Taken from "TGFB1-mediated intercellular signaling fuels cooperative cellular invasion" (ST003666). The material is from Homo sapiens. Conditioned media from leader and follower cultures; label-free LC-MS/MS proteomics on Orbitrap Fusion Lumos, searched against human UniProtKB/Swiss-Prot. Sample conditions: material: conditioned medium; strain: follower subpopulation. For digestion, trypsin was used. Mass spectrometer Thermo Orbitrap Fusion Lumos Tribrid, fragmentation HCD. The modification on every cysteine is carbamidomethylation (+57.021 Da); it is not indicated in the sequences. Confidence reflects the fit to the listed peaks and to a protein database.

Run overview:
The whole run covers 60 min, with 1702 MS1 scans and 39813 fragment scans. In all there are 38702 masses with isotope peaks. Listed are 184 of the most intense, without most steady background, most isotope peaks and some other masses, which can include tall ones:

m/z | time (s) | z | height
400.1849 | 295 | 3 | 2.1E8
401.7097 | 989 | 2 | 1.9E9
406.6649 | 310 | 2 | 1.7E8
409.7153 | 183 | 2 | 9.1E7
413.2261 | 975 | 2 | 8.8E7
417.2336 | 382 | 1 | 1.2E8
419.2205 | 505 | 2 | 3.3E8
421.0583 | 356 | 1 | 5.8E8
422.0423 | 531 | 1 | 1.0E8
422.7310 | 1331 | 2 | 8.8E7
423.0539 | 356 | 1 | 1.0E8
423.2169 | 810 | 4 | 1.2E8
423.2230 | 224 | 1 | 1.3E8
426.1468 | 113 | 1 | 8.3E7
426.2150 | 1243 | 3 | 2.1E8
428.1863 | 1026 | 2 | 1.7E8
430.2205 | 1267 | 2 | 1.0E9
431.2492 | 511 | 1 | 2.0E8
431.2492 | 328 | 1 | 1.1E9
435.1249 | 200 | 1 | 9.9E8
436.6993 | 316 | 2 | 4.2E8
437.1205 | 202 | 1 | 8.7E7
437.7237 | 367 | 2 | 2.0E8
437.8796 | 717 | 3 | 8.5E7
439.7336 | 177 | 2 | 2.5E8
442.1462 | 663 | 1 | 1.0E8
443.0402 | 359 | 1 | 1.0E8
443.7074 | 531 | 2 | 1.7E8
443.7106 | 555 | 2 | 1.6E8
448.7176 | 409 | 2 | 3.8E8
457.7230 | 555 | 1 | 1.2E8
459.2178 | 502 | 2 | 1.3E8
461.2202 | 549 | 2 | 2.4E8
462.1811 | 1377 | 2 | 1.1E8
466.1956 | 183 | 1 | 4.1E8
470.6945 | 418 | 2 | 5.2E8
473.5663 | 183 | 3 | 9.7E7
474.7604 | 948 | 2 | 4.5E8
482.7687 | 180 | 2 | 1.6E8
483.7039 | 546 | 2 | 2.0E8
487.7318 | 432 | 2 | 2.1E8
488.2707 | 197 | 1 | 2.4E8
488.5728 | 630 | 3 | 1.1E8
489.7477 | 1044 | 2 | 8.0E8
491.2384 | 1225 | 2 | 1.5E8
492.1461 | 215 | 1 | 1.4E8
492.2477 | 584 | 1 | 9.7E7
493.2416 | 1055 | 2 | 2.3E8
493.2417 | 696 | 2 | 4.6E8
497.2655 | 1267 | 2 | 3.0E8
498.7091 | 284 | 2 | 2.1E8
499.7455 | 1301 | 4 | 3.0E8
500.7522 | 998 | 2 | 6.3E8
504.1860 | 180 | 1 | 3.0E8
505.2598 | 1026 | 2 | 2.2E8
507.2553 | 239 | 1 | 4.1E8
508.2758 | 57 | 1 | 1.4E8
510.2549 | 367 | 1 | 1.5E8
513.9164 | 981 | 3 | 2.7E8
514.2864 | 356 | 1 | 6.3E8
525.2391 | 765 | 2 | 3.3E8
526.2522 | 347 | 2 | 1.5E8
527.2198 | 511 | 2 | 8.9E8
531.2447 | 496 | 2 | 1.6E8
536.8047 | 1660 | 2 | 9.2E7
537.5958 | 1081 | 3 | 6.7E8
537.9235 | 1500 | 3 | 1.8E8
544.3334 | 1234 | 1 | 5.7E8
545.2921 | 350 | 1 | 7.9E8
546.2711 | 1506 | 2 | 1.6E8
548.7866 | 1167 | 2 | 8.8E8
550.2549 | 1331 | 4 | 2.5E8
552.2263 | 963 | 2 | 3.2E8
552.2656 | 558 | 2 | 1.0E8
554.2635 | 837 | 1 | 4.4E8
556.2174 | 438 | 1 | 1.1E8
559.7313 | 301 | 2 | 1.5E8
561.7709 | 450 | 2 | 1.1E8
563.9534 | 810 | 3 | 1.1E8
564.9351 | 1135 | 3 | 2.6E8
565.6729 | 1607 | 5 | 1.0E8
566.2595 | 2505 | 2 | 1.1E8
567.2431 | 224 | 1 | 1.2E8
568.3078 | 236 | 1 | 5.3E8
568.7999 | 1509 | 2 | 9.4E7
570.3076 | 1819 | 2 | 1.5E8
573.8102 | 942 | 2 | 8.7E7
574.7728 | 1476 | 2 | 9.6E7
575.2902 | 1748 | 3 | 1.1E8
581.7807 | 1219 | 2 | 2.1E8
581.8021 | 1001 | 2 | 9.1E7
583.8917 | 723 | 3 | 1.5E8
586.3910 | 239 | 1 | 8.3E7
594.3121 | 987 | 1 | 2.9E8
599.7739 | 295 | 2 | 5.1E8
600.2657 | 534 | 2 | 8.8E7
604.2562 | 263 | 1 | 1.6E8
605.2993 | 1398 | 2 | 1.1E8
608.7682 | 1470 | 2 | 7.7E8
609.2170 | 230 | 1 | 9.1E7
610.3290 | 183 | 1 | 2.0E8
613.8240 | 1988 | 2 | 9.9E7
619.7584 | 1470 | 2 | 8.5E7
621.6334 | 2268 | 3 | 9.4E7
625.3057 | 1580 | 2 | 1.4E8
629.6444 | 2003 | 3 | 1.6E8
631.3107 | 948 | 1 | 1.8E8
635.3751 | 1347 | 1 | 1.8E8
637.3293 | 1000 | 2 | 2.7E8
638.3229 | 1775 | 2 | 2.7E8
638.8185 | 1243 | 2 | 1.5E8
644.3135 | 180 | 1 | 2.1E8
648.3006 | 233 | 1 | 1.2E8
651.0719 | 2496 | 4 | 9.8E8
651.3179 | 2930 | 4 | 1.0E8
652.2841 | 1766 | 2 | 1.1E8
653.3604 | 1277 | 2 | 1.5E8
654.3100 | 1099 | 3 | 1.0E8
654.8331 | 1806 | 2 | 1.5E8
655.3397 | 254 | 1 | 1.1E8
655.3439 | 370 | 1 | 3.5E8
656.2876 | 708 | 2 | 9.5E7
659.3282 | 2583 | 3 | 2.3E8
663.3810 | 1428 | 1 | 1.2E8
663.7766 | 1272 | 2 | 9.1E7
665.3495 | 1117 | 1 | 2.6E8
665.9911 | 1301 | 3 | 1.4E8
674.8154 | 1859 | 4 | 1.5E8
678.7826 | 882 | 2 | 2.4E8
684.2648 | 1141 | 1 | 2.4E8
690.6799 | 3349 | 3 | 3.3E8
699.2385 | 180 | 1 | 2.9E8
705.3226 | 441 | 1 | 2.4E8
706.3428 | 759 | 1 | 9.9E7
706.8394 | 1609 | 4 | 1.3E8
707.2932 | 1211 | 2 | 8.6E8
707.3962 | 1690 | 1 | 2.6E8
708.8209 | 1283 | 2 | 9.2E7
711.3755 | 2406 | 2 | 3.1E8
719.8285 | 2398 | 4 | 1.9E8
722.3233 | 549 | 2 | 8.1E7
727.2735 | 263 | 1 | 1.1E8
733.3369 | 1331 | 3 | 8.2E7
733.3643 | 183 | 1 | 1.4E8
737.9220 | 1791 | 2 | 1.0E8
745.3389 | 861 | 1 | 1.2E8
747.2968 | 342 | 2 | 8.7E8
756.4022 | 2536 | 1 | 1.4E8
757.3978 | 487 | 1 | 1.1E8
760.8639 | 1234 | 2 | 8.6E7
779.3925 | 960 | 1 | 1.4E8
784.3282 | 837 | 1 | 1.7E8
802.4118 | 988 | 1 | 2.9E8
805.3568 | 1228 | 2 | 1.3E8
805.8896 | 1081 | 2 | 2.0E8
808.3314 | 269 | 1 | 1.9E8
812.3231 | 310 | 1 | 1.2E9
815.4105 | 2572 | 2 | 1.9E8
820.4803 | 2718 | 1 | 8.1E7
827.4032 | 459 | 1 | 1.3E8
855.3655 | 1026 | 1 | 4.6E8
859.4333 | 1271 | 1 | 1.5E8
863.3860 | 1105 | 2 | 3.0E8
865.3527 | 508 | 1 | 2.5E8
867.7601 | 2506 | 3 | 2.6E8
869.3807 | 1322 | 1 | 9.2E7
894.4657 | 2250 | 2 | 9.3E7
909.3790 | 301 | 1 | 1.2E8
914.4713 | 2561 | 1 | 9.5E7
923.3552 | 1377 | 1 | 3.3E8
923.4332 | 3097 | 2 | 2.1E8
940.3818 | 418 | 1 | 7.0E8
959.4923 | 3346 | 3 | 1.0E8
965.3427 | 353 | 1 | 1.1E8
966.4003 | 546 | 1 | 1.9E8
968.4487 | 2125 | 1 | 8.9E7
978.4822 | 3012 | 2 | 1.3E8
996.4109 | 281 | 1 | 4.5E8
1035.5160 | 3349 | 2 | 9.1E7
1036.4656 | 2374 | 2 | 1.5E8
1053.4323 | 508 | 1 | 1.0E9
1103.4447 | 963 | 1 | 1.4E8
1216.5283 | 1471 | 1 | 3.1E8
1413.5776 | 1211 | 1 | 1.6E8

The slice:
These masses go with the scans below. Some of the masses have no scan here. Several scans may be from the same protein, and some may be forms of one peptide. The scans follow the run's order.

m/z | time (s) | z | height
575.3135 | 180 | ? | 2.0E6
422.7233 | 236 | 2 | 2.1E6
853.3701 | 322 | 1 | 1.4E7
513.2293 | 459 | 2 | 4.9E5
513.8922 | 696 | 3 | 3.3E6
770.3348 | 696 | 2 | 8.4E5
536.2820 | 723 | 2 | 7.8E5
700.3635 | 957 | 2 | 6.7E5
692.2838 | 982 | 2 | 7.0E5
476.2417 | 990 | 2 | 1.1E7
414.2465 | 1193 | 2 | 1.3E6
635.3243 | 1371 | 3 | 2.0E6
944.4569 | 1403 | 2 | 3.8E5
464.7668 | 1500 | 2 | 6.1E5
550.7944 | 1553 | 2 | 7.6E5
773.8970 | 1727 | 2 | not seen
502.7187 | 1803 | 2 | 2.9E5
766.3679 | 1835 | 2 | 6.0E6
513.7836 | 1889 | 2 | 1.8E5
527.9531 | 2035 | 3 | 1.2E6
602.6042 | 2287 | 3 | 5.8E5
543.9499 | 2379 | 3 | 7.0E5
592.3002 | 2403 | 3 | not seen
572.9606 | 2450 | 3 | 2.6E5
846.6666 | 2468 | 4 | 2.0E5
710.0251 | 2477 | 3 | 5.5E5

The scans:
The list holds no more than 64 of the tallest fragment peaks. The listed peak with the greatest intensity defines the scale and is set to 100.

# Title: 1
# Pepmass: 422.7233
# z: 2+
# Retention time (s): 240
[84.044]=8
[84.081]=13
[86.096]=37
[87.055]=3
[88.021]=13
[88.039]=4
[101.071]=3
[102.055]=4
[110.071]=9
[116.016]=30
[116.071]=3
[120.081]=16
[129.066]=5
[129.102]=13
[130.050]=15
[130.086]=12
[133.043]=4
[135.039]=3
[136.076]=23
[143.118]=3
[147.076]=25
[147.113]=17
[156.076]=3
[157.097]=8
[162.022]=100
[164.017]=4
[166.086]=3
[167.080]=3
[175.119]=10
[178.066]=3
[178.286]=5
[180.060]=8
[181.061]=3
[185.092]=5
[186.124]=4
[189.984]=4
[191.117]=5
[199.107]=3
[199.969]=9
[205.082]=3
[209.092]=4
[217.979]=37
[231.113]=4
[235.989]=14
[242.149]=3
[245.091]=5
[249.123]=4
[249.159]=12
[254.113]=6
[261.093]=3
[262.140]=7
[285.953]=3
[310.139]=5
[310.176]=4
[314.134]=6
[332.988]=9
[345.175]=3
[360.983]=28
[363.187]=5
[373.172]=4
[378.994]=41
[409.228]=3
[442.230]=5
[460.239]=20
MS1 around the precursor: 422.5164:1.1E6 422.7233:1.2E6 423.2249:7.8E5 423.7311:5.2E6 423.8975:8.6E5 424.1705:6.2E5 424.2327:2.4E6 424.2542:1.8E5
Putative IDs:
* PSSIPTDK	0.98
Peak identities: immonium L/I = 86.096 | y4 = 460.239 | y1 = 147.113 | immonium K-NH3 = 84.081 | y1-H2O = 129.102 | y1-NH3 = 130.086 | a2 = 157.097 | y2 = 262.140 | b3-H2O = 254.113 | y3 = 363.187 | y4-H2O = 442.230 | b2 = 185.092 | immonium D = 88.039 | y3-H2O = 345.175 | b2-H2O = 167.080

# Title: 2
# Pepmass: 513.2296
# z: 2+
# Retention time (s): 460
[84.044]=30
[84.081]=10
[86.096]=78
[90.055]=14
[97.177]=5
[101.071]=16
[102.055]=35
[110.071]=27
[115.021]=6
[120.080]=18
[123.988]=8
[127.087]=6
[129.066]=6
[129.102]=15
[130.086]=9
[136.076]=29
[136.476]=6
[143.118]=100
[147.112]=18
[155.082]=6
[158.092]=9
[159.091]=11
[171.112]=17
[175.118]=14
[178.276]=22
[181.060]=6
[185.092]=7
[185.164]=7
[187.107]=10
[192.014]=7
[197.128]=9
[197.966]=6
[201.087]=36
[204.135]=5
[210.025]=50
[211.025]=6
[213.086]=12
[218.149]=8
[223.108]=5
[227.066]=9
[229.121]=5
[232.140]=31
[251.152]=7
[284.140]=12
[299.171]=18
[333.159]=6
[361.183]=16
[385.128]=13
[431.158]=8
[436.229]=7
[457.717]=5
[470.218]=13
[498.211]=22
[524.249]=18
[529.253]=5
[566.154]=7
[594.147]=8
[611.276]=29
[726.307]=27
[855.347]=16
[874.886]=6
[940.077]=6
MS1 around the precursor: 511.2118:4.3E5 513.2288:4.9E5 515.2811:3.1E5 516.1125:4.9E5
Putative IDs:
* GLEDSYEGR	0.99
Peak identities: a2 = 143.118 | immonium L/I = 86.096 | immonium E = 102.055 | y2 = 232.140 | immonium E-H2O = 84.044 | immonium Y = 136.076 | y5 = 611.276 | y6 = 726.307 | y4 = 524.249 | b2 = 171.112 | y7 = 855.347 | y3 = 361.183 | y1 = 175.118 | y1-NH3 = 158.092

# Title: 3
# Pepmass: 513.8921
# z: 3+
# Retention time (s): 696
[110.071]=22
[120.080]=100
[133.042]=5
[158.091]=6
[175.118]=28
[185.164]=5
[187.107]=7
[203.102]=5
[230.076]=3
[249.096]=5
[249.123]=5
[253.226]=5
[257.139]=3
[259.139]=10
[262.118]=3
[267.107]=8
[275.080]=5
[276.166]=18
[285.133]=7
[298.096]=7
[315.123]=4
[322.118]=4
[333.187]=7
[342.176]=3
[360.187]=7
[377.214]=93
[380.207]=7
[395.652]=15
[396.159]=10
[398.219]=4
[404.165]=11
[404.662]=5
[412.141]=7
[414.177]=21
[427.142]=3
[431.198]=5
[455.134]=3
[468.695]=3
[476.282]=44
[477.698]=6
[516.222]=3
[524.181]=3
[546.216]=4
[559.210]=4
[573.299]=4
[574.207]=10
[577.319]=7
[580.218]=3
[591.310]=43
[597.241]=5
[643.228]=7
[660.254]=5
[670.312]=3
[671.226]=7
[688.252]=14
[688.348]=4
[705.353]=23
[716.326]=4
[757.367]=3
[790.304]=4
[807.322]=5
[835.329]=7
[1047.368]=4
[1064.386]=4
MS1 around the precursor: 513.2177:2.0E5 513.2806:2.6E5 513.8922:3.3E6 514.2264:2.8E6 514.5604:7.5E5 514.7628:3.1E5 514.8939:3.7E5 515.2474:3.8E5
Putative IDs:
* FEHCNFNDVTTR	0.99
Peak identities: immonium F = 120.080 | y3 = 377.214 | y4 = 476.282 | y5 = 591.310 | y1 = 175.118 | y6 = 705.353 | immonium H = 110.071 | b3 = 414.177 | y2 = 276.166 | b5 = 688.252 | y2-NH3 = 259.139 | b4 = 574.207 | int(EH) = 267.107 | int(HCN) = 412.141 | int(HC) = 298.096 | y3-NH3 = 360.187 | b5-NH3 = 671.226 | y1-NH3 = 158.091 | a2 = 249.123 | int(TT) = 203.102 | a5 = 660.254 | int(EH-H2O) = 249.096 | int(CN) = 275.080 | immonium C(cam) = 133.042 | a4 = 546.216 | y5-H2O = 573.299 | b8-NH3 = 1047.368 | int(HCNF) = 559.210 | b8 = 1064.386 | b8-NH3²⁺ = 524.181 | int(ND) = 230.076 | int(EHC) = 427.142 | int(NF) = 262.118

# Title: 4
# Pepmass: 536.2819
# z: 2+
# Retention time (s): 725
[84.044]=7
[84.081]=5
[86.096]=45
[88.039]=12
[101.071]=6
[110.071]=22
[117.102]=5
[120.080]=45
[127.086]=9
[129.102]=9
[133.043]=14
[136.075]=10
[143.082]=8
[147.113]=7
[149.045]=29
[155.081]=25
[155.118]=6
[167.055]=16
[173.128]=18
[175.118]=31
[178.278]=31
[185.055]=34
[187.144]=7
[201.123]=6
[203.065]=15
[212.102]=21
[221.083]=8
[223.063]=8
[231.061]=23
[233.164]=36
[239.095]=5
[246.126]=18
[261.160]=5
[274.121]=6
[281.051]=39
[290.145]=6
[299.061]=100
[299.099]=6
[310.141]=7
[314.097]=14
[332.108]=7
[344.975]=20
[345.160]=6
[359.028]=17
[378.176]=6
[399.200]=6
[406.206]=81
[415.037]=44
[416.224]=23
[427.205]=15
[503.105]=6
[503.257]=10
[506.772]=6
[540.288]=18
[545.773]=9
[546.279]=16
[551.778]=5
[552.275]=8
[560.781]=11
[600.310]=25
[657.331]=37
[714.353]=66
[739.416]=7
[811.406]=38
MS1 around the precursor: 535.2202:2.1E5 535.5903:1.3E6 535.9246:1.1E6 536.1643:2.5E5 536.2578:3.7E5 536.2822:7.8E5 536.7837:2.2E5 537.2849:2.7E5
Putative IDs:
* FIPGGPSPGSR	0.99
Peak identities: y9²⁺ = 406.206 | y8 = 714.353 | immonium L/I = 86.096 | immonium F = 120.080 | y9 = 811.406 | y7 = 657.331 | a2 = 233.164 | y1 = 175.118 | y6 = 600.310 | y4 = 416.224 | int(PGG) = 212.102 | y5 = 503.257 | y4-NH3 = 399.200 | b2 = 261.160

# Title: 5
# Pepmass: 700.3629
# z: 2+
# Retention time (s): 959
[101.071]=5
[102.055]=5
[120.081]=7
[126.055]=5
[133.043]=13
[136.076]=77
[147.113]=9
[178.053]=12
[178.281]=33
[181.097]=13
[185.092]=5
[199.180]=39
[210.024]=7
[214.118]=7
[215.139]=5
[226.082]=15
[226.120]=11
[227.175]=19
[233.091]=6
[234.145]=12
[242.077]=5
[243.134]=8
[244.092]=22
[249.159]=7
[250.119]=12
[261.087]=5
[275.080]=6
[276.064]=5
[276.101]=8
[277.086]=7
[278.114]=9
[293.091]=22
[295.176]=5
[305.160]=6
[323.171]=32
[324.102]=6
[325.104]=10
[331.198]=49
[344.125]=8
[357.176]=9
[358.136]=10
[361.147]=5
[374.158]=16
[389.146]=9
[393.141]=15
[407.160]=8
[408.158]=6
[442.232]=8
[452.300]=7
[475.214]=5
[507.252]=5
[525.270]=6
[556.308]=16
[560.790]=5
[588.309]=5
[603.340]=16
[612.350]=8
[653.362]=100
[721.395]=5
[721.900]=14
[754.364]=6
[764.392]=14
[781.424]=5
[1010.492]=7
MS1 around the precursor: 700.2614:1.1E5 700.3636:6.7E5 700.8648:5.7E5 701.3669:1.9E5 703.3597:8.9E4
Putative IDs:
* LLYNDQPPQPSK	0.99
Peak identities: y6 = 653.362 | immonium Y = 136.076 | y3 = 331.198 | a2 = 199.180 | int(QPP) = 323.171 | int(DQ) = 244.092 | b2 = 227.175 | y5 = 556.308 | int(YND) = 393.141 | y7-NH3 = 764.392 | y2 = 234.145 | int(YN-CO) = 250.119 | int(QP) = 226.120 | int(NDQ) = 358.136 | int(YN) = 278.114 | y1 = 147.113 | y4-NH3 = 442.232 | y9 = 1010.492 | immonium Q = 101.071 | int(PS) = 185.092 | y7 = 781.424

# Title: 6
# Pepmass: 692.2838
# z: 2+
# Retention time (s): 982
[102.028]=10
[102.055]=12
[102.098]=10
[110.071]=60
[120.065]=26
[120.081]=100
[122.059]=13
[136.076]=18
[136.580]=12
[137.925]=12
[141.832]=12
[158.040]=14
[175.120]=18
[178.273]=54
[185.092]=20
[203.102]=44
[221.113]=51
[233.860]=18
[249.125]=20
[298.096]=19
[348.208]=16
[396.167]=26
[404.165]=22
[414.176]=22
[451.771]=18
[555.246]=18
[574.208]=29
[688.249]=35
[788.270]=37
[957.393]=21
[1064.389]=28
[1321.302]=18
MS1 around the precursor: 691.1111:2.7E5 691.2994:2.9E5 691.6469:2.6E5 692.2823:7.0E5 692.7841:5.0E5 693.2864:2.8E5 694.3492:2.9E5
Relative to scan 3, the neutral mass is about 156.10 Da lighter. Shared peaks include scan 3's b3, b4, b5 and b8. Shifted by that mass: scan 3's y2 to 120.065 (y1 here), y3 to 221.113 (y2 here).
Putative IDs:
* FEHCNFNDVTT	0.99
Peak identities: immonium F = 120.081 | immonium H = 110.071 | y2 = 221.113 | y2-H2O = 203.102 | b5 = 688.249 | b4 = 574.208 | b8 = 1064.389 | y1 = 120.065 | b3-H2O = 396.167 | b3 = 414.176 | a2 = 249.125 | int(HC) = 298.096 | y1-H2O = 102.055

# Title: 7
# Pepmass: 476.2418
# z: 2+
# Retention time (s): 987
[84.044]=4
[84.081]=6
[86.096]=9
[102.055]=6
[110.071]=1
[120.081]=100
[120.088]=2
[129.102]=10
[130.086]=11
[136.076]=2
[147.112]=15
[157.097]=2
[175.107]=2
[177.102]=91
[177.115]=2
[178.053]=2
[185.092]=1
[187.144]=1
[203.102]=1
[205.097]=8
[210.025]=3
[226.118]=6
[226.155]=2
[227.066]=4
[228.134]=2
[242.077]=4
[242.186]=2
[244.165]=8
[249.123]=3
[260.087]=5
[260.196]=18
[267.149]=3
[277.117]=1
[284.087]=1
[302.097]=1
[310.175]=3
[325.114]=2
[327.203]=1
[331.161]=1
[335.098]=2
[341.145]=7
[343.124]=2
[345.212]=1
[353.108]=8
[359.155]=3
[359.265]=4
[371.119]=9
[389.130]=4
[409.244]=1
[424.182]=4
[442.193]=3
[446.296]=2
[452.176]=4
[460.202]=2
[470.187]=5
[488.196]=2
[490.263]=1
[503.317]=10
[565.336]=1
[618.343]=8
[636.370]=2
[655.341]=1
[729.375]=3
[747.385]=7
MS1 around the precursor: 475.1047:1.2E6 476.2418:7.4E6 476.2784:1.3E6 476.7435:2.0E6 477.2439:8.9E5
Putative IDs:
* GFEDGSVLK	0.99
Peak identities: immonium F = 120.081 | a2 = 177.102 | y2 = 260.196 | y1 = 147.112 | y1-NH3 = 130.086 | y1-H2O = 129.102 | y5 = 503.317 | immonium L/I = 86.096 | y6 = 618.343 | b2 = 205.097 | y7 = 747.385 | immonium K-NH3 = 84.081 | immonium E = 102.055 | int(DGS) = 260.087 | int(EDGS) = 389.130 | immonium E-H2O = 84.044 | int(DGS-H2O) = 242.077 | y3 = 359.265 | int(DGSV) = 359.155 | y7-H2O = 729.375 | int(FE-CO) = 249.123 | y2-H2O = 242.186 | y4 = 446.296 | int(EDG-H2O) = 284.087 | int(EDG) = 302.097 | int(FE) = 277.117

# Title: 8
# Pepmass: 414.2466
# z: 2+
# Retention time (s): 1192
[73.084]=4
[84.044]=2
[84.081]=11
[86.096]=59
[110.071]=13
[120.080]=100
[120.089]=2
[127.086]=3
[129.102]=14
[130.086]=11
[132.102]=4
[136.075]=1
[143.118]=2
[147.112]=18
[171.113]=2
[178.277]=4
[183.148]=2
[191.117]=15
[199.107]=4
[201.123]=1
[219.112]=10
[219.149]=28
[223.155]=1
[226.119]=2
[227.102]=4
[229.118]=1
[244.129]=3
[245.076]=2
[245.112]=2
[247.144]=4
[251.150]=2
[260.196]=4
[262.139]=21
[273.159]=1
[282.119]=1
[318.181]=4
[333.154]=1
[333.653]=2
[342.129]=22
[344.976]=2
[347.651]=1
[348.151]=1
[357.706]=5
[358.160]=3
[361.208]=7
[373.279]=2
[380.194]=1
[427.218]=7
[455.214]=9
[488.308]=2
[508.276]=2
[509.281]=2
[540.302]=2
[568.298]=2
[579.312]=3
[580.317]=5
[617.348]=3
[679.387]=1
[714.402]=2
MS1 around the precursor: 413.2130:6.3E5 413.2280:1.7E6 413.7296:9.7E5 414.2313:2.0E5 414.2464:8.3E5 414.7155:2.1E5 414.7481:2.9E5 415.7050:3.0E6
Putative IDs:
* IPEDILK	0.99
Peak identities: immonium L/I = 86.096 | int(PED) = 342.129 | y1 = 147.112 | y1-H2O = 129.102 | y1-NH3 = 130.086 | immonium K-NH3 = 84.081 | b4 = 455.214 | a4 = 427.218 | y6²⁺ = 357.706 | y2 = 260.196 | y5 = 617.348 | int(EDI) = 358.160 | y4 = 488.308 | a5 = 540.302 | y6 = 714.402 | immonium E-H2O = 84.044 | a2 = 183.148 | b5 = 568.298 | y3 = 373.279

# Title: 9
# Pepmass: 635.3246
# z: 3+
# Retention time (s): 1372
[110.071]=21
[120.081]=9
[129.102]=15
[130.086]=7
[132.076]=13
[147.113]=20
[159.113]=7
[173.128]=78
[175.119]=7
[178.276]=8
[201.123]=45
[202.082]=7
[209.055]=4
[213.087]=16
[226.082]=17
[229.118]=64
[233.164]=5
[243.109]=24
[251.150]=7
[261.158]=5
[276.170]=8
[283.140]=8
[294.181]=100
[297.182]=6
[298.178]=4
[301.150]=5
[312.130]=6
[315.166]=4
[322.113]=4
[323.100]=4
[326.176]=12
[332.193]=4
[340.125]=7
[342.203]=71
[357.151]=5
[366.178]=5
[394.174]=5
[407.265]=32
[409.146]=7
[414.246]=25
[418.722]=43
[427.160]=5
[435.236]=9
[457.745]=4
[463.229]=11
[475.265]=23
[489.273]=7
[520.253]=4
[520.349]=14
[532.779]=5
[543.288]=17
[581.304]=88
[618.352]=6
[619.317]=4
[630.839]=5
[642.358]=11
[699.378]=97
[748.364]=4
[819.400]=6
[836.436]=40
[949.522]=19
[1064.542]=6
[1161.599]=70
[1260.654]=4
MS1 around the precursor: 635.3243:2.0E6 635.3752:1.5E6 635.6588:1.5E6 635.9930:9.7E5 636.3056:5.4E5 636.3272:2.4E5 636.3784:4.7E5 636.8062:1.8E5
Putative IDs:
* SLNQNSVPDIHGVEAPAR	0.99
Peak identities: y7 = 699.378 | y11²⁺ = 581.304 | a2 = 173.128 | y11 = 1161.599 | int(DI) = 229.118 | b2 = 201.123 | y8²⁺ = 418.722 | y8 = 836.436 | y4 = 414.246 | int(NQ) = 243.109 | y9²⁺ = 475.265 | immonium H = 110.071 | y9 = 949.522 | y5 = 543.288 | int(PD) = 213.087 | y6 = 642.358 | int(PDIH) = 463.229 | int(NSV-H2O) = 283.140 | y1 = 175.119 | int(IH) = 251.150 | int(NS) = 202.082 | y10 = 1064.542 | int(NSV) = 301.150 | y10²⁺ = 532.779 | y12²⁺ = 630.839 | int(DIH) = 366.178 | int(NQN) = 357.151 | b3 = 315.166 | int(PDIHG) = 520.253 | int(PDIHGV) = 619.317

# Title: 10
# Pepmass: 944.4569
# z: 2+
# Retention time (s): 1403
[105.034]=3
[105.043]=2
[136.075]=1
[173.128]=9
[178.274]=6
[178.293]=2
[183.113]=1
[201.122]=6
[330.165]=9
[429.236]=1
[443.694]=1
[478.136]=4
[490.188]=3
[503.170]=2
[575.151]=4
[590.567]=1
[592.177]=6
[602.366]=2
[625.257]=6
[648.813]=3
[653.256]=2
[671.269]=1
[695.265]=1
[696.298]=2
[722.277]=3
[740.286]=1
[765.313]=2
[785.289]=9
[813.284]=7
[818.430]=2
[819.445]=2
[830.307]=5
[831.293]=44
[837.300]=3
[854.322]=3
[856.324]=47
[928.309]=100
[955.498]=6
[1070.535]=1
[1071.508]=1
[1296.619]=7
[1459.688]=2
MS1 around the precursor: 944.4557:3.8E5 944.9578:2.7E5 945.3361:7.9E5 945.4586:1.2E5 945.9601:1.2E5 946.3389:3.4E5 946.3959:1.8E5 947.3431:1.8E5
Putative IDs:
* SIEVYPEDHSELQSVR	0.99
Peak identities: a2 = 173.128 | b3 = 330.165 | y11 = 1296.619 | y8 = 955.498 | b2 = 201.122 | y11²⁺ = 648.813 | y7 = 818.430 | y5 = 602.366 | y12 = 1459.688 | immonium Y = 136.075 | y9 = 1070.535 | b2-H2O = 183.113 | b4 = 429.236

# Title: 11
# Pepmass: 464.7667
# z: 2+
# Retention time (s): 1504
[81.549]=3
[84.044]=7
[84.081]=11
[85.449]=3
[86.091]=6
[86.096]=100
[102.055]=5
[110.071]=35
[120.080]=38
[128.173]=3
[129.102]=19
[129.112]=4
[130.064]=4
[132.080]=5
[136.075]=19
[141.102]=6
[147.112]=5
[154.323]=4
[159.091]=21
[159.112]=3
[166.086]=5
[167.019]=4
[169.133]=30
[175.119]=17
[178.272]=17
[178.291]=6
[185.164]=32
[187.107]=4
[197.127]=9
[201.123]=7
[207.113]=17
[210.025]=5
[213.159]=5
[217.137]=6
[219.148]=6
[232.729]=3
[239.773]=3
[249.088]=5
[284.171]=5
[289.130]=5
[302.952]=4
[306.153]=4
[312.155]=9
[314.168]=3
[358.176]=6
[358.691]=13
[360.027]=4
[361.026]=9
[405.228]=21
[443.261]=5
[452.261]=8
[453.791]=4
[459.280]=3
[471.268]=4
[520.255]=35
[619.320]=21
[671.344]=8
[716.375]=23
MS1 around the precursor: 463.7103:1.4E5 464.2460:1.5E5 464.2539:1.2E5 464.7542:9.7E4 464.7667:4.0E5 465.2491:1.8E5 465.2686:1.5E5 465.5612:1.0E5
Putative IDs:
* VIPVDVMR	0.99
Peak identities: immonium L/I = 86.096 | y4 = 520.255 | a2 = 185.164 | int(PV-CO) = 169.133 | y6 = 716.375 | y5 = 619.320 | y3 = 405.228 | y1 = 175.119 | y6²⁺ = 358.691 | int(PV) = 197.127 | int(PVD) = 312.155 | b2 = 213.159 | y2-NH3 = 289.130 | immonium R = 129.112 | int(VDV) = 314.168

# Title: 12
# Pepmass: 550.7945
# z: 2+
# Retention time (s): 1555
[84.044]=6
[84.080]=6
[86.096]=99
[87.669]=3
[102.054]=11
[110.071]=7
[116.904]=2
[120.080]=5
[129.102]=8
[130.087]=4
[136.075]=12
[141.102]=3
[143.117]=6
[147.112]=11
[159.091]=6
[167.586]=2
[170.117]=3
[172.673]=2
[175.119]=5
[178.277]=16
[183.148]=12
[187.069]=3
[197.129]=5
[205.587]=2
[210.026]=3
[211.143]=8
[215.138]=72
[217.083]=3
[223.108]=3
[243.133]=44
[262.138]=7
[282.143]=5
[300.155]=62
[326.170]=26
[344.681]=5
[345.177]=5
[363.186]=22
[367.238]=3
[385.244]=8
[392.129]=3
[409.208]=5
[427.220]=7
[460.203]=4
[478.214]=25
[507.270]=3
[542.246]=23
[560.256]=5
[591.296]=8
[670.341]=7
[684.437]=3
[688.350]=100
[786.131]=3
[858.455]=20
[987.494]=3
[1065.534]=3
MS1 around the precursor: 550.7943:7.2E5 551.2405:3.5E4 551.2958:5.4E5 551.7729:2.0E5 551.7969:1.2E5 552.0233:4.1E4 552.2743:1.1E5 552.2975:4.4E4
Putative IDs:
* LEGLPLDTDK	0.99
Peak identities: y6 = 688.350 | immonium L/I = 86.096 | a2 = 215.138 | b3 = 300.155 | b2 = 243.133 | int(PLD) = 326.170 | y4 = 478.214 | int(PLDTD) = 542.246 | y3 = 363.186 | y8 = 858.455 | int(LP-CO) = 183.148 | y1 = 147.112 | immonium E = 102.054 | y1-H2O = 129.102 | y5 = 591.296 | int(LP) = 211.143 | y2 = 262.138 | y6-H2O = 670.341 | int(PLDT) = 427.220 | immonium E-H2O = 84.044 | immonium K-NH3 = 84.080 | b3-H2O = 282.143 | y6²⁺ = 344.681 | y3-H2O = 345.177 | y1-NH3 = 130.087 | y4-H2O = 460.203 | int(DT) = 217.083 | int(EG) = 187.069 | y9 = 987.494

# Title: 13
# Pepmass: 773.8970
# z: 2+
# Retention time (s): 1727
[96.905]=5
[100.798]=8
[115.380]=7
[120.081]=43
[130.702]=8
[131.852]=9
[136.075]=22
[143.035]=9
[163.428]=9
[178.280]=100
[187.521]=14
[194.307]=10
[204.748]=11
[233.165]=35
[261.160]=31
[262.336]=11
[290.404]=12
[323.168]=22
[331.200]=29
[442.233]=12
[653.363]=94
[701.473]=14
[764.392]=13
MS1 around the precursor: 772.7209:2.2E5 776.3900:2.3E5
Putative IDs:
* FLLYNDQPPQPSK	0.80
Peak identities: y6 = 653.363 | immonium F = 120.081 | a2 = 233.165 | b2 = 261.160 | y3 = 331.200 | immonium Y = 136.075 | int(QPP) = 323.168 | y7-NH3 = 764.392 | y4-NH3 = 442.233

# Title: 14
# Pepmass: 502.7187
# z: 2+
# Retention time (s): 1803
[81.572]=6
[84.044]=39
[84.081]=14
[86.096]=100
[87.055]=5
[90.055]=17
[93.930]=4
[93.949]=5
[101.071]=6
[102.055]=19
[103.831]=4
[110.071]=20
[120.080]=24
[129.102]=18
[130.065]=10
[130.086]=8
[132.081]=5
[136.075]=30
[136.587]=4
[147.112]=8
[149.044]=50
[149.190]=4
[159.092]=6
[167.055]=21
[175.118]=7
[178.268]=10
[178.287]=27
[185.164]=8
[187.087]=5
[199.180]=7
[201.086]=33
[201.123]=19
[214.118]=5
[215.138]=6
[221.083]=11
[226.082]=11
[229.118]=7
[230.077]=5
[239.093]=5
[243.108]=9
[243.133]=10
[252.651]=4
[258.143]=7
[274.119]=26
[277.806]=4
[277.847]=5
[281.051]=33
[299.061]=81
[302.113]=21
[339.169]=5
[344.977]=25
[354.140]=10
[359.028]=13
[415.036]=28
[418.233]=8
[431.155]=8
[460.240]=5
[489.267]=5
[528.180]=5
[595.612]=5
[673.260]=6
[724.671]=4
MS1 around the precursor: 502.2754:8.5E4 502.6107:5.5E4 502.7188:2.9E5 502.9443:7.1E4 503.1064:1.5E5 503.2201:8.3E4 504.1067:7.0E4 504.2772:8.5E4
Putative IDs:
* DWENQLEA	0.55
Peak identities: immonium L/I = 86.096 | immonium E-H2O = 84.044 | y2-H2O = 201.086 | a2 = 274.119 | b2 = 302.113 | immonium E = 102.055 | y1 = 90.055 | b3 = 431.155 | immonium W = 159.092 | b5 = 673.260 | immonium Q = 101.071 | y4 = 460.240 | immonium N = 87.055

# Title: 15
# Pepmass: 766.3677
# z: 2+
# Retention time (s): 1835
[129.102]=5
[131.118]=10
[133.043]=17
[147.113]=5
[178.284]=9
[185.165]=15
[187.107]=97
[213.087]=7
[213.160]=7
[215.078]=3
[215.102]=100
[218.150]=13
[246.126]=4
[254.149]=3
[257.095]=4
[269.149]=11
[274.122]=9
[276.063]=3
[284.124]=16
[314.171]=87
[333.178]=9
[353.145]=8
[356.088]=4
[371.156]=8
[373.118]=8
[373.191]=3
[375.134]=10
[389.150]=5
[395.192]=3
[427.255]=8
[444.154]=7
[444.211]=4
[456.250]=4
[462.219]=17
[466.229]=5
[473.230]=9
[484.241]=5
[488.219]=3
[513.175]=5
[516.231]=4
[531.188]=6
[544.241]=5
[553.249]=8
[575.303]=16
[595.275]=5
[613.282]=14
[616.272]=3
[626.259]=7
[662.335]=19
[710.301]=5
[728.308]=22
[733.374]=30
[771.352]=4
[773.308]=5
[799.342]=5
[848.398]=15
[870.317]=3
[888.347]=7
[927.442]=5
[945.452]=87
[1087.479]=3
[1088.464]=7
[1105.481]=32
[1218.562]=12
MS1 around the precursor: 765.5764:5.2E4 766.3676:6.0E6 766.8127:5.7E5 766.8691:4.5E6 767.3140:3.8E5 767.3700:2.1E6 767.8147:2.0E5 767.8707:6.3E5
Putative IDs:
* DVVICPDASLEDAK	0.99
Peak identities: b2 = 215.102 | a2 = 187.107 | b3 = 314.171 | y9 = 945.452 | y10 = 1105.481 | y7 = 733.374 | y6 = 662.335 | y4 = 462.219 | immonium C(cam) = 133.043 | y5 = 575.303 | int(PDA) = 284.124 | y8 = 848.398 | int(VI-CO) = 185.165 | int(PDASLE) = 613.282 | y2 = 218.150 | y11 = 1218.562 | y3 = 333.178 | y9²⁺ = 473.230 | int(IC) = 274.122 | int(CPD) = 373.118 | int(PDAS) = 371.156 | b4 = 427.255 | y10²⁺ = 553.249 | int(CPDA) = 444.154 | y10-NH3 = 1088.464 | int(PD) = 213.087 | int(VI) = 213.160 | y9-H2O = 927.442 | y1 = 147.113 | y10-H2O²⁺ = 544.241 | y1-H2O = 129.102 | int(PDASL) = 484.241 | y4-H2O = 444.211 | int(IC-CO) = 246.126 | y10-H2O = 1087.479 | int(VIC) = 373.191

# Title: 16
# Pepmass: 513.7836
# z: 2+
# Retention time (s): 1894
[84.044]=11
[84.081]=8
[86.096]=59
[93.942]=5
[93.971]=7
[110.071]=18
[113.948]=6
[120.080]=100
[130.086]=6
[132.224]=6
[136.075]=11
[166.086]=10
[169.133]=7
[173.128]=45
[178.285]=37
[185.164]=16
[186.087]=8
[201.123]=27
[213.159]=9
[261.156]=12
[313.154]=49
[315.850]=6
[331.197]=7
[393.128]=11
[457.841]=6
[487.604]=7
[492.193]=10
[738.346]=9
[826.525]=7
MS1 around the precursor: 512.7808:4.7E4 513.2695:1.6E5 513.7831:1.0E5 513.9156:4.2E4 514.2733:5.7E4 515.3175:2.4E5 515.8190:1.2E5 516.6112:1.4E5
Putative IDs: no peptide assigned

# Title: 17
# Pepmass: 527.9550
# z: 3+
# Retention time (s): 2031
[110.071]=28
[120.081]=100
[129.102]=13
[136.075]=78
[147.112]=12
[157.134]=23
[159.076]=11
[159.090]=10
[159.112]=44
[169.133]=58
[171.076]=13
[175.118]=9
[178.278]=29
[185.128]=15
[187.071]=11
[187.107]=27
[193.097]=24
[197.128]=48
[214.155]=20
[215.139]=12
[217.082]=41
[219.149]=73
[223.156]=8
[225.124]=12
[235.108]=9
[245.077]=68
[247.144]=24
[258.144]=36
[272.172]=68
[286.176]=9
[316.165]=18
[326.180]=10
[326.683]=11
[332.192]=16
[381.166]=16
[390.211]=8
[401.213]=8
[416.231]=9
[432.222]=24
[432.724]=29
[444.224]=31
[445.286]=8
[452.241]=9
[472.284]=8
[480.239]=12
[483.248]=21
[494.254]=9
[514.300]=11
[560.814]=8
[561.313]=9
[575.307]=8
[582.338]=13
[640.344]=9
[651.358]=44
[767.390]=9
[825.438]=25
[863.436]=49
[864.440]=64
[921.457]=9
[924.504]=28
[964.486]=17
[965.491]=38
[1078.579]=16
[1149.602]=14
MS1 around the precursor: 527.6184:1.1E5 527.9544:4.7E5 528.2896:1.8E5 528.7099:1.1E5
Putative IDs:
* QLGYPVVGWHIANK	0.95
Peak identities: immonium Y = 136.075 | b4-H2O = 444.224 | y8 = 924.504 | immonium H = 110.071 | y7 = 825.438 | a2 = 214.155 | y3 = 332.192 | y5 = 582.338 | y1-H2O = 129.102 | y1 = 147.112 | b2-NH3 = 225.124 | immonium W = 159.090 | y10²⁺ iso1 = 561.313 | b6-H2O = 640.344 | y4 = 445.286 | y10²⁺ = 560.814
Probable co-eluting peptide: VFSVAITPDHLEPR [z=3] - y1 = 175.118 | b2 = 247.144 | y2 = 272.172 | y3 = 401.213 | y4 = 514.300 | y5 = 651.358 | y7 = 863.436 | y8 = 964.486

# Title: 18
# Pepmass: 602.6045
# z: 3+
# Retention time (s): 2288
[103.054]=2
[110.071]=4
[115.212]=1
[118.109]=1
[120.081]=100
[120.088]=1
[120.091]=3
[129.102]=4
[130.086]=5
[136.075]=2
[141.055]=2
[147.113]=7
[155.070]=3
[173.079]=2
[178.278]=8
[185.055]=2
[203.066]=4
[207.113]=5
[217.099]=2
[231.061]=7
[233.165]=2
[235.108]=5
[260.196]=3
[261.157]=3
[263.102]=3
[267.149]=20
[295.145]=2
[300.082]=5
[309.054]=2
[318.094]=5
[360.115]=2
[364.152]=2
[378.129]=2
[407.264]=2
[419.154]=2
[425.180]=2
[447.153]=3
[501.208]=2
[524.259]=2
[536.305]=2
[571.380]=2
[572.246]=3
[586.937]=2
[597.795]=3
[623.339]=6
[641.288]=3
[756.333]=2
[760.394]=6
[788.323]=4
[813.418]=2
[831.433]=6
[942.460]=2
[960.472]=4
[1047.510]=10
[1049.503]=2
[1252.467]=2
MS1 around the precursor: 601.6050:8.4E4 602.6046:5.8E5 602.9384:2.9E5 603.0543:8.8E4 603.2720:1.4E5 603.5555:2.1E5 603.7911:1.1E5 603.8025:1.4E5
Putative IDs:
* FFDDSFSEAHSEFLK	0.99
Peak identities: immonium F = 120.081 | a2 = 267.149 | y9 = 1047.510 | y1 = 147.113 | int(DD) = 231.061 | y7 = 831.433 | y5 = 623.339 | y6 = 760.394 | y1-NH3 = 130.086 | int(DDS) = 318.094 | int(DDS-H2O) = 300.082 | int(SF-CO) = 207.113 | int(SF) = 235.108 | y1-H2O = 129.102 | int(DS) = 203.066 | immonium H = 110.071 | y8 = 960.472 | y2 = 260.196 | y10²⁺ = 597.795 | int(FL) = 261.157 | int(FD) = 263.102 | y9²⁺ = 524.259 | int(FSE) = 364.152 | int(FL-CO) = 233.165 | b2 = 295.145 | y13²⁺ = 756.333 | int(HSEF) = 501.208 | y4 = 536.305 | int(DS-H2O) = 185.055 | int(FDD) = 378.129 | int(SEAH) = 425.180 | y8-H2O = 942.460 | y7-H2O = 813.418 | y3 = 407.264

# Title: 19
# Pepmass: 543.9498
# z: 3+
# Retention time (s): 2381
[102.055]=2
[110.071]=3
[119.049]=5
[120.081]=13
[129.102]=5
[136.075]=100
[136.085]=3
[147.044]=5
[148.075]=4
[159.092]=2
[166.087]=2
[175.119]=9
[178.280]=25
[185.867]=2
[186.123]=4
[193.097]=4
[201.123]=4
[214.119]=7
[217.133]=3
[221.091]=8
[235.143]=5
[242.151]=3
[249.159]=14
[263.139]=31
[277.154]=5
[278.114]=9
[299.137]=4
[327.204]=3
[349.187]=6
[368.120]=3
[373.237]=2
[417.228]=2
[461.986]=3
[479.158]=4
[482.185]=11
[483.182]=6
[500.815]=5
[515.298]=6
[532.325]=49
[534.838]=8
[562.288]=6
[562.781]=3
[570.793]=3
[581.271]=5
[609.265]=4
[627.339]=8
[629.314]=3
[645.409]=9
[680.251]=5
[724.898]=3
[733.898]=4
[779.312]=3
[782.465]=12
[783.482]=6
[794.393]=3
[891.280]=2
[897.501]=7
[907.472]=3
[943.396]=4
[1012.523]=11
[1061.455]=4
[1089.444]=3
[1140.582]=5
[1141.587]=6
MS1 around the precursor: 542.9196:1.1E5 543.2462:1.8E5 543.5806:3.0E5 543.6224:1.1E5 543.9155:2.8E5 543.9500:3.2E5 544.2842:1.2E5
Putative IDs:
* YGGVIQDDHIPFLR	0.99
Peak identities: immonium Y = 136.075 | y4 = 532.325 | immonium F = 120.081 | y6 = 782.465 | y8 = 1012.523 | y5 = 645.409 | y1 = 175.119 | b3 = 278.114 | b2 = 221.091 | y10²⁺ = 627.339 | y7 = 897.501 | int(GGV) = 214.119 | y9-NH3²⁺ = 562.288 | y9 iso1 = 1141.587 | y4-NH3 = 515.298 | y9 = 1140.582 | a2 = 193.097 | y13²⁺ = 733.898 | int(GGVI) = 327.204 | int(IQ) = 242.151 | y9²⁺ = 570.793 | immonium H = 110.071 | y13-H2O²⁺ = 724.898 | int(DDH) = 368.120

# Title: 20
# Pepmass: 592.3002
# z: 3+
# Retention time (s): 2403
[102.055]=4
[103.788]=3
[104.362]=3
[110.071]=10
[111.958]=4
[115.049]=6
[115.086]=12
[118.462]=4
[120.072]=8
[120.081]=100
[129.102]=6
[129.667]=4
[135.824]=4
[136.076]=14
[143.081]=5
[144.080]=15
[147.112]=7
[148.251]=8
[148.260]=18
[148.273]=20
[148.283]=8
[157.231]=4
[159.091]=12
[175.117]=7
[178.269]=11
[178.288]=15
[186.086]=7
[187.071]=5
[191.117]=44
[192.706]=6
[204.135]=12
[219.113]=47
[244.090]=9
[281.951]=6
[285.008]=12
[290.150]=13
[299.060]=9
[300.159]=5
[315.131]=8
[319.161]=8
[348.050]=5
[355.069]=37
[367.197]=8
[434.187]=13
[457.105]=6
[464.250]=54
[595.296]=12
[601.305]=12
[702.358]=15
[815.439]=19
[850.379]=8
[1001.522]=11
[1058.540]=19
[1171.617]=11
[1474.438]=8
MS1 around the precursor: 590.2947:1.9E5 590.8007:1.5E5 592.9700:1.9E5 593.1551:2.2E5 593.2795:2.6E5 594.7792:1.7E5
Putative IDs:
* FAAAGGELGWLTHPYGK	0.99
Peak identities: immonium F = 120.081 | y4 = 464.250 | b2 = 219.113 | a2 = 191.117 | y9 = 1058.540 | y7 = 815.439 | y6 = 702.358 | immonium Y = 136.076 | b3 = 290.150 | y2 = 204.135 | int(AA-CO) = 115.086 | immonium W = 159.091 | y5 = 601.305 | y10 = 1171.617 | y8 = 1001.522 | immonium H = 110.071 | int(AGGE) = 315.131 | y3 = 367.197 | y1 = 147.112 | int(AGG) = 186.086 | int(GG) = 115.049 | y1-H2O = 129.102 | int(AA) = 143.081 | int(GE) = 187.071 | immonium E = 102.055

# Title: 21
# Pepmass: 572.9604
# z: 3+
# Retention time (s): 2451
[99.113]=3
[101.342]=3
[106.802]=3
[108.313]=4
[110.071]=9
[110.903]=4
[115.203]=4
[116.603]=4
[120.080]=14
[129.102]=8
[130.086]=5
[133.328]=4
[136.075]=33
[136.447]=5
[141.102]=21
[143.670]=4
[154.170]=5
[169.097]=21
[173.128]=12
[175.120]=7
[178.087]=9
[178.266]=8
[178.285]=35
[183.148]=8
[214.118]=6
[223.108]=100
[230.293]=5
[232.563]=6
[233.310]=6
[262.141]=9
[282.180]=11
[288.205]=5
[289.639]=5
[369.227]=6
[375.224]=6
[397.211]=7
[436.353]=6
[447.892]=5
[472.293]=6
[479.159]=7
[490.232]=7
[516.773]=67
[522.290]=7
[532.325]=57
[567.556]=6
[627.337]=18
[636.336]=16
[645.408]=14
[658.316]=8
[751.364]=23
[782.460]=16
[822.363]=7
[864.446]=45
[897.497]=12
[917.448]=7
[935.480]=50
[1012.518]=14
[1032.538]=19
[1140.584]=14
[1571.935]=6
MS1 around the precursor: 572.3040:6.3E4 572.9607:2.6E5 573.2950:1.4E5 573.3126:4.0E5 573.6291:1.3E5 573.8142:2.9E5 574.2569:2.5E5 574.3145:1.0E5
Against scan 19, this peptide measures about 87.03 Da heavier. Shared peaks include scan 19's y1, y4, y5, y6, y7, y8, y9 and y10²⁺.
Putative IDs:
* SYGGVIQDDHIPFLR	0.99
Peak identities: a2 = 223.108 | y4 = 532.325 | immonium Y = 136.075 | y10²⁺ = 627.337 | y6 = 782.460 | y8 = 1012.518 | immonium F = 120.080 | y5 = 645.408 | y9 = 1140.584 | y7 = 897.497 | immonium H = 110.071 | y1 = 175.120 | int(GGV) = 214.118 | y2 = 288.205

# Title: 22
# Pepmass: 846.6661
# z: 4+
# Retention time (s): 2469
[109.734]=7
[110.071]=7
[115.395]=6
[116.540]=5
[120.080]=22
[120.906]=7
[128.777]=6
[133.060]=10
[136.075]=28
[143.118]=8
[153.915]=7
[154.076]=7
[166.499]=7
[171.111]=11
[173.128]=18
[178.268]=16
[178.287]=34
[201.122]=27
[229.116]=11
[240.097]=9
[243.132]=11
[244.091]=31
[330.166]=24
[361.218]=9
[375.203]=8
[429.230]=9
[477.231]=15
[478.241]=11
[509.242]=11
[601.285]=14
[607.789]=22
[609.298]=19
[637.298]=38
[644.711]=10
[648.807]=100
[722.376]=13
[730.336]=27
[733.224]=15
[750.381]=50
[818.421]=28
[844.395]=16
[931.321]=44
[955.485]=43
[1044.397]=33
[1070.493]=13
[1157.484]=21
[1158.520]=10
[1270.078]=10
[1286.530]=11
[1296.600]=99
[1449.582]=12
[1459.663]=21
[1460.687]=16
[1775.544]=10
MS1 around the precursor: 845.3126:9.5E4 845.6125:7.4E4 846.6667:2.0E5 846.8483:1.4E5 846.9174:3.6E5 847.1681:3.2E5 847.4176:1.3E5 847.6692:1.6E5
Relative to scan 10, the neutral mass is about 1495.74 Da heavier. Recurring here: that scan's y7, y8, y11, y11²⁺ and y12.
Putative IDs:
* LGANGSHIPQTSSVFSIEVYPEDHSELQSVR	0.90
Peak identities: y11²⁺ = 648.807 | y11 = 1296.600 | b8 = 750.381 | y8 = 955.485 | b7 = 637.298 | y7 = 818.421 | immonium Y = 136.075 | y12²⁺ = 730.336 | int(SI) = 201.122 | immonium F = 120.080 | y12 = 1459.663 | int(SI-CO) = 173.128 | y14²⁺ = 844.395 | int(FSIE) = 477.231 | y8²⁺ = 478.241 | int(IE) = 243.132 | b2 = 171.111 | int(EV) = 229.116 | int(SIEV) = 429.230 | y3 = 361.218 | a2 = 143.118 | immonium H = 110.071

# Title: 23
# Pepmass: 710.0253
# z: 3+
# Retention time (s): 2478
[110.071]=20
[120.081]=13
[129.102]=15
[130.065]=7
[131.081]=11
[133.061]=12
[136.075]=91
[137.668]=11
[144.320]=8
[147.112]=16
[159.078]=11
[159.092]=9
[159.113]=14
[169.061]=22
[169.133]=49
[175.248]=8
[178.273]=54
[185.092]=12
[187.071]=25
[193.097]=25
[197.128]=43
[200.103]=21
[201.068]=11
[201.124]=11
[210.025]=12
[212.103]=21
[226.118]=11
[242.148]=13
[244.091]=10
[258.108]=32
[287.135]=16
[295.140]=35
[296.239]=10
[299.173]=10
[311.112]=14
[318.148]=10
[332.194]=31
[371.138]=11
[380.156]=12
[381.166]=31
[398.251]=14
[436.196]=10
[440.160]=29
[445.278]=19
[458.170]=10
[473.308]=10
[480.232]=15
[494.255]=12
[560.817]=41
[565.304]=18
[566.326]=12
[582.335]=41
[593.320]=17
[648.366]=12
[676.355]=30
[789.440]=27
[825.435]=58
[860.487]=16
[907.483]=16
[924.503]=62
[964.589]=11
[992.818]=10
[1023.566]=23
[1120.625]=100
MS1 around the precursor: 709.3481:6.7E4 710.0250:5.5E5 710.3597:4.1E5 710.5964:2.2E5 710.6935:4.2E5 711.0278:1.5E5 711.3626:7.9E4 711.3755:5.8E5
Compared with scan 17, the neutral mass is about 546.21 Da heavier. The peaks in common include scan 17's y1, y3, y4, y5, y7, y8 and y10²⁺.
Putative IDs:
* EGAMSAQLGYPVVGWHIANK	0.99
Peak identities: y10 = 1120.625 | immonium Y = 136.075 | y8 = 924.503 | y7 = 825.435 | int(PV-CO) = 169.133 | int(PV) = 197.128 | y5 = 582.335 | y10²⁺ = 560.817 | b3 = 258.108 | int(GWH) = 381.166 | y3 = 332.194 | int(PVVGWH) = 676.355 | b2 = 187.071 | y9 = 1023.566 | b2-H2O = 169.061 | int(AQ) = 200.103 | immonium H = 110.071 | y4 = 445.278 | y5-NH3 = 565.304 | y1 = 147.112 | y8-NH3 = 907.483 | int(SAQ) = 287.135 | int(VGWH) = 480.232 | y1-H2O = 129.102 | int(QL) = 242.148 | b4-H2O = 371.138 | a2 = 159.078 | y2²⁺ = 131.081 | b5-H2O = 458.170 | int(QLG) = 299.173 | immonium W = 159.092

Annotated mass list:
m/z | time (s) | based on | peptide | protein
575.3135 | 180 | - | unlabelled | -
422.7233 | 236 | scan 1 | PSSIPTDK | PLOD2
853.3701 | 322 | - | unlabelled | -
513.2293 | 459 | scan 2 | GLEDSYEGR | PLBD2
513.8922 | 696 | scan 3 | FEHCNFNDVTTR | CD59
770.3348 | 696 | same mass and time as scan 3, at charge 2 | FEHCNFNDVTTR | CD59
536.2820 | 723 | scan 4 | FIPGGPSPGSR | PLBD2
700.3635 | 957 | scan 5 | LLYNDQPPQPSK | DNASE2
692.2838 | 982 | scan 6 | FEHCNFNDVTT | CD59
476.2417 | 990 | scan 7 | GFEDGSVLK | UCHL1
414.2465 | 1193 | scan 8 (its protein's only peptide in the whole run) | IPEDILK | BPNT2 (or a close relative) (rests on one peptide)
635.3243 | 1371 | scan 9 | SLNQNSVPDIHGVEAPAR | DAG1
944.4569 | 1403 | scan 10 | SIEVYPEDHSELQSVR | DAG1
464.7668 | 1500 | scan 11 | VIPVDVMR | PARK7
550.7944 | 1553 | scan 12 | LEGLPLDTDK | DAG1
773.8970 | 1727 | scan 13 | FLLYNDQPPQPSK (uncertain) | DNASE2, if the peptide is right
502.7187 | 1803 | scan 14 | DWENQLEA (uncertain) | DAG1, if the peptide is right
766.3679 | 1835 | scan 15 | DVVICPDASLEDAK | PARK7
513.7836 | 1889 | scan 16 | unlabelled | -
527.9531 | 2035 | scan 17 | QLGYPVVGWHIANK | DAG1
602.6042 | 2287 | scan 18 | FFDDSFSEAHSEFLK | PDIA3
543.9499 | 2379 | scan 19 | YGGVIQDDHIPFLR | QPCT
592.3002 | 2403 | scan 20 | FAAAGGELGWLTHPYGK | EPHA2
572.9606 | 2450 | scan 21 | SYGGVIQDDHIPFLR | QPCT
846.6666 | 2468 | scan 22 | LGANGSHIPQTSSVFSIEVYPEDHSELQSVR | DAG1
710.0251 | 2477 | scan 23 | EGAMSAQLGYPVVGWHIANK | DAG1

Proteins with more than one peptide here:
- Scans 2 and 4: 2 peptides of Putative phospholipase B-like 2 (PLBD2, Q8NHP8). These scans cover residues 191-199 and 386-396 of its 589 residues.
- Scans 3 and 6: 2 peptides of CD59 glycoprotein (CD59, P13987). These scans cover residues 67-78 of its 128 residues.
- Scans 9, 10, 12, 17, 22 and 23: 6 peptides of Dystroglycan 1 (DAG1, Q14118). These scans cover residues 117-126, 138-168 and 265-302 of its 895 residues. Scan 14 may belong here too.
- Scans 11 and 15: 2 peptides of Parkinson disease protein 7 (PARK7, Q99497). These scans cover residues 20-27 and 49-62 of its 189 residues.
- Scans 19 and 21: 2 peptides of Glutaminyl-peptide cyclotransferase (QPCT, Q16769). These scans cover residues 298-312 of its 361 residues.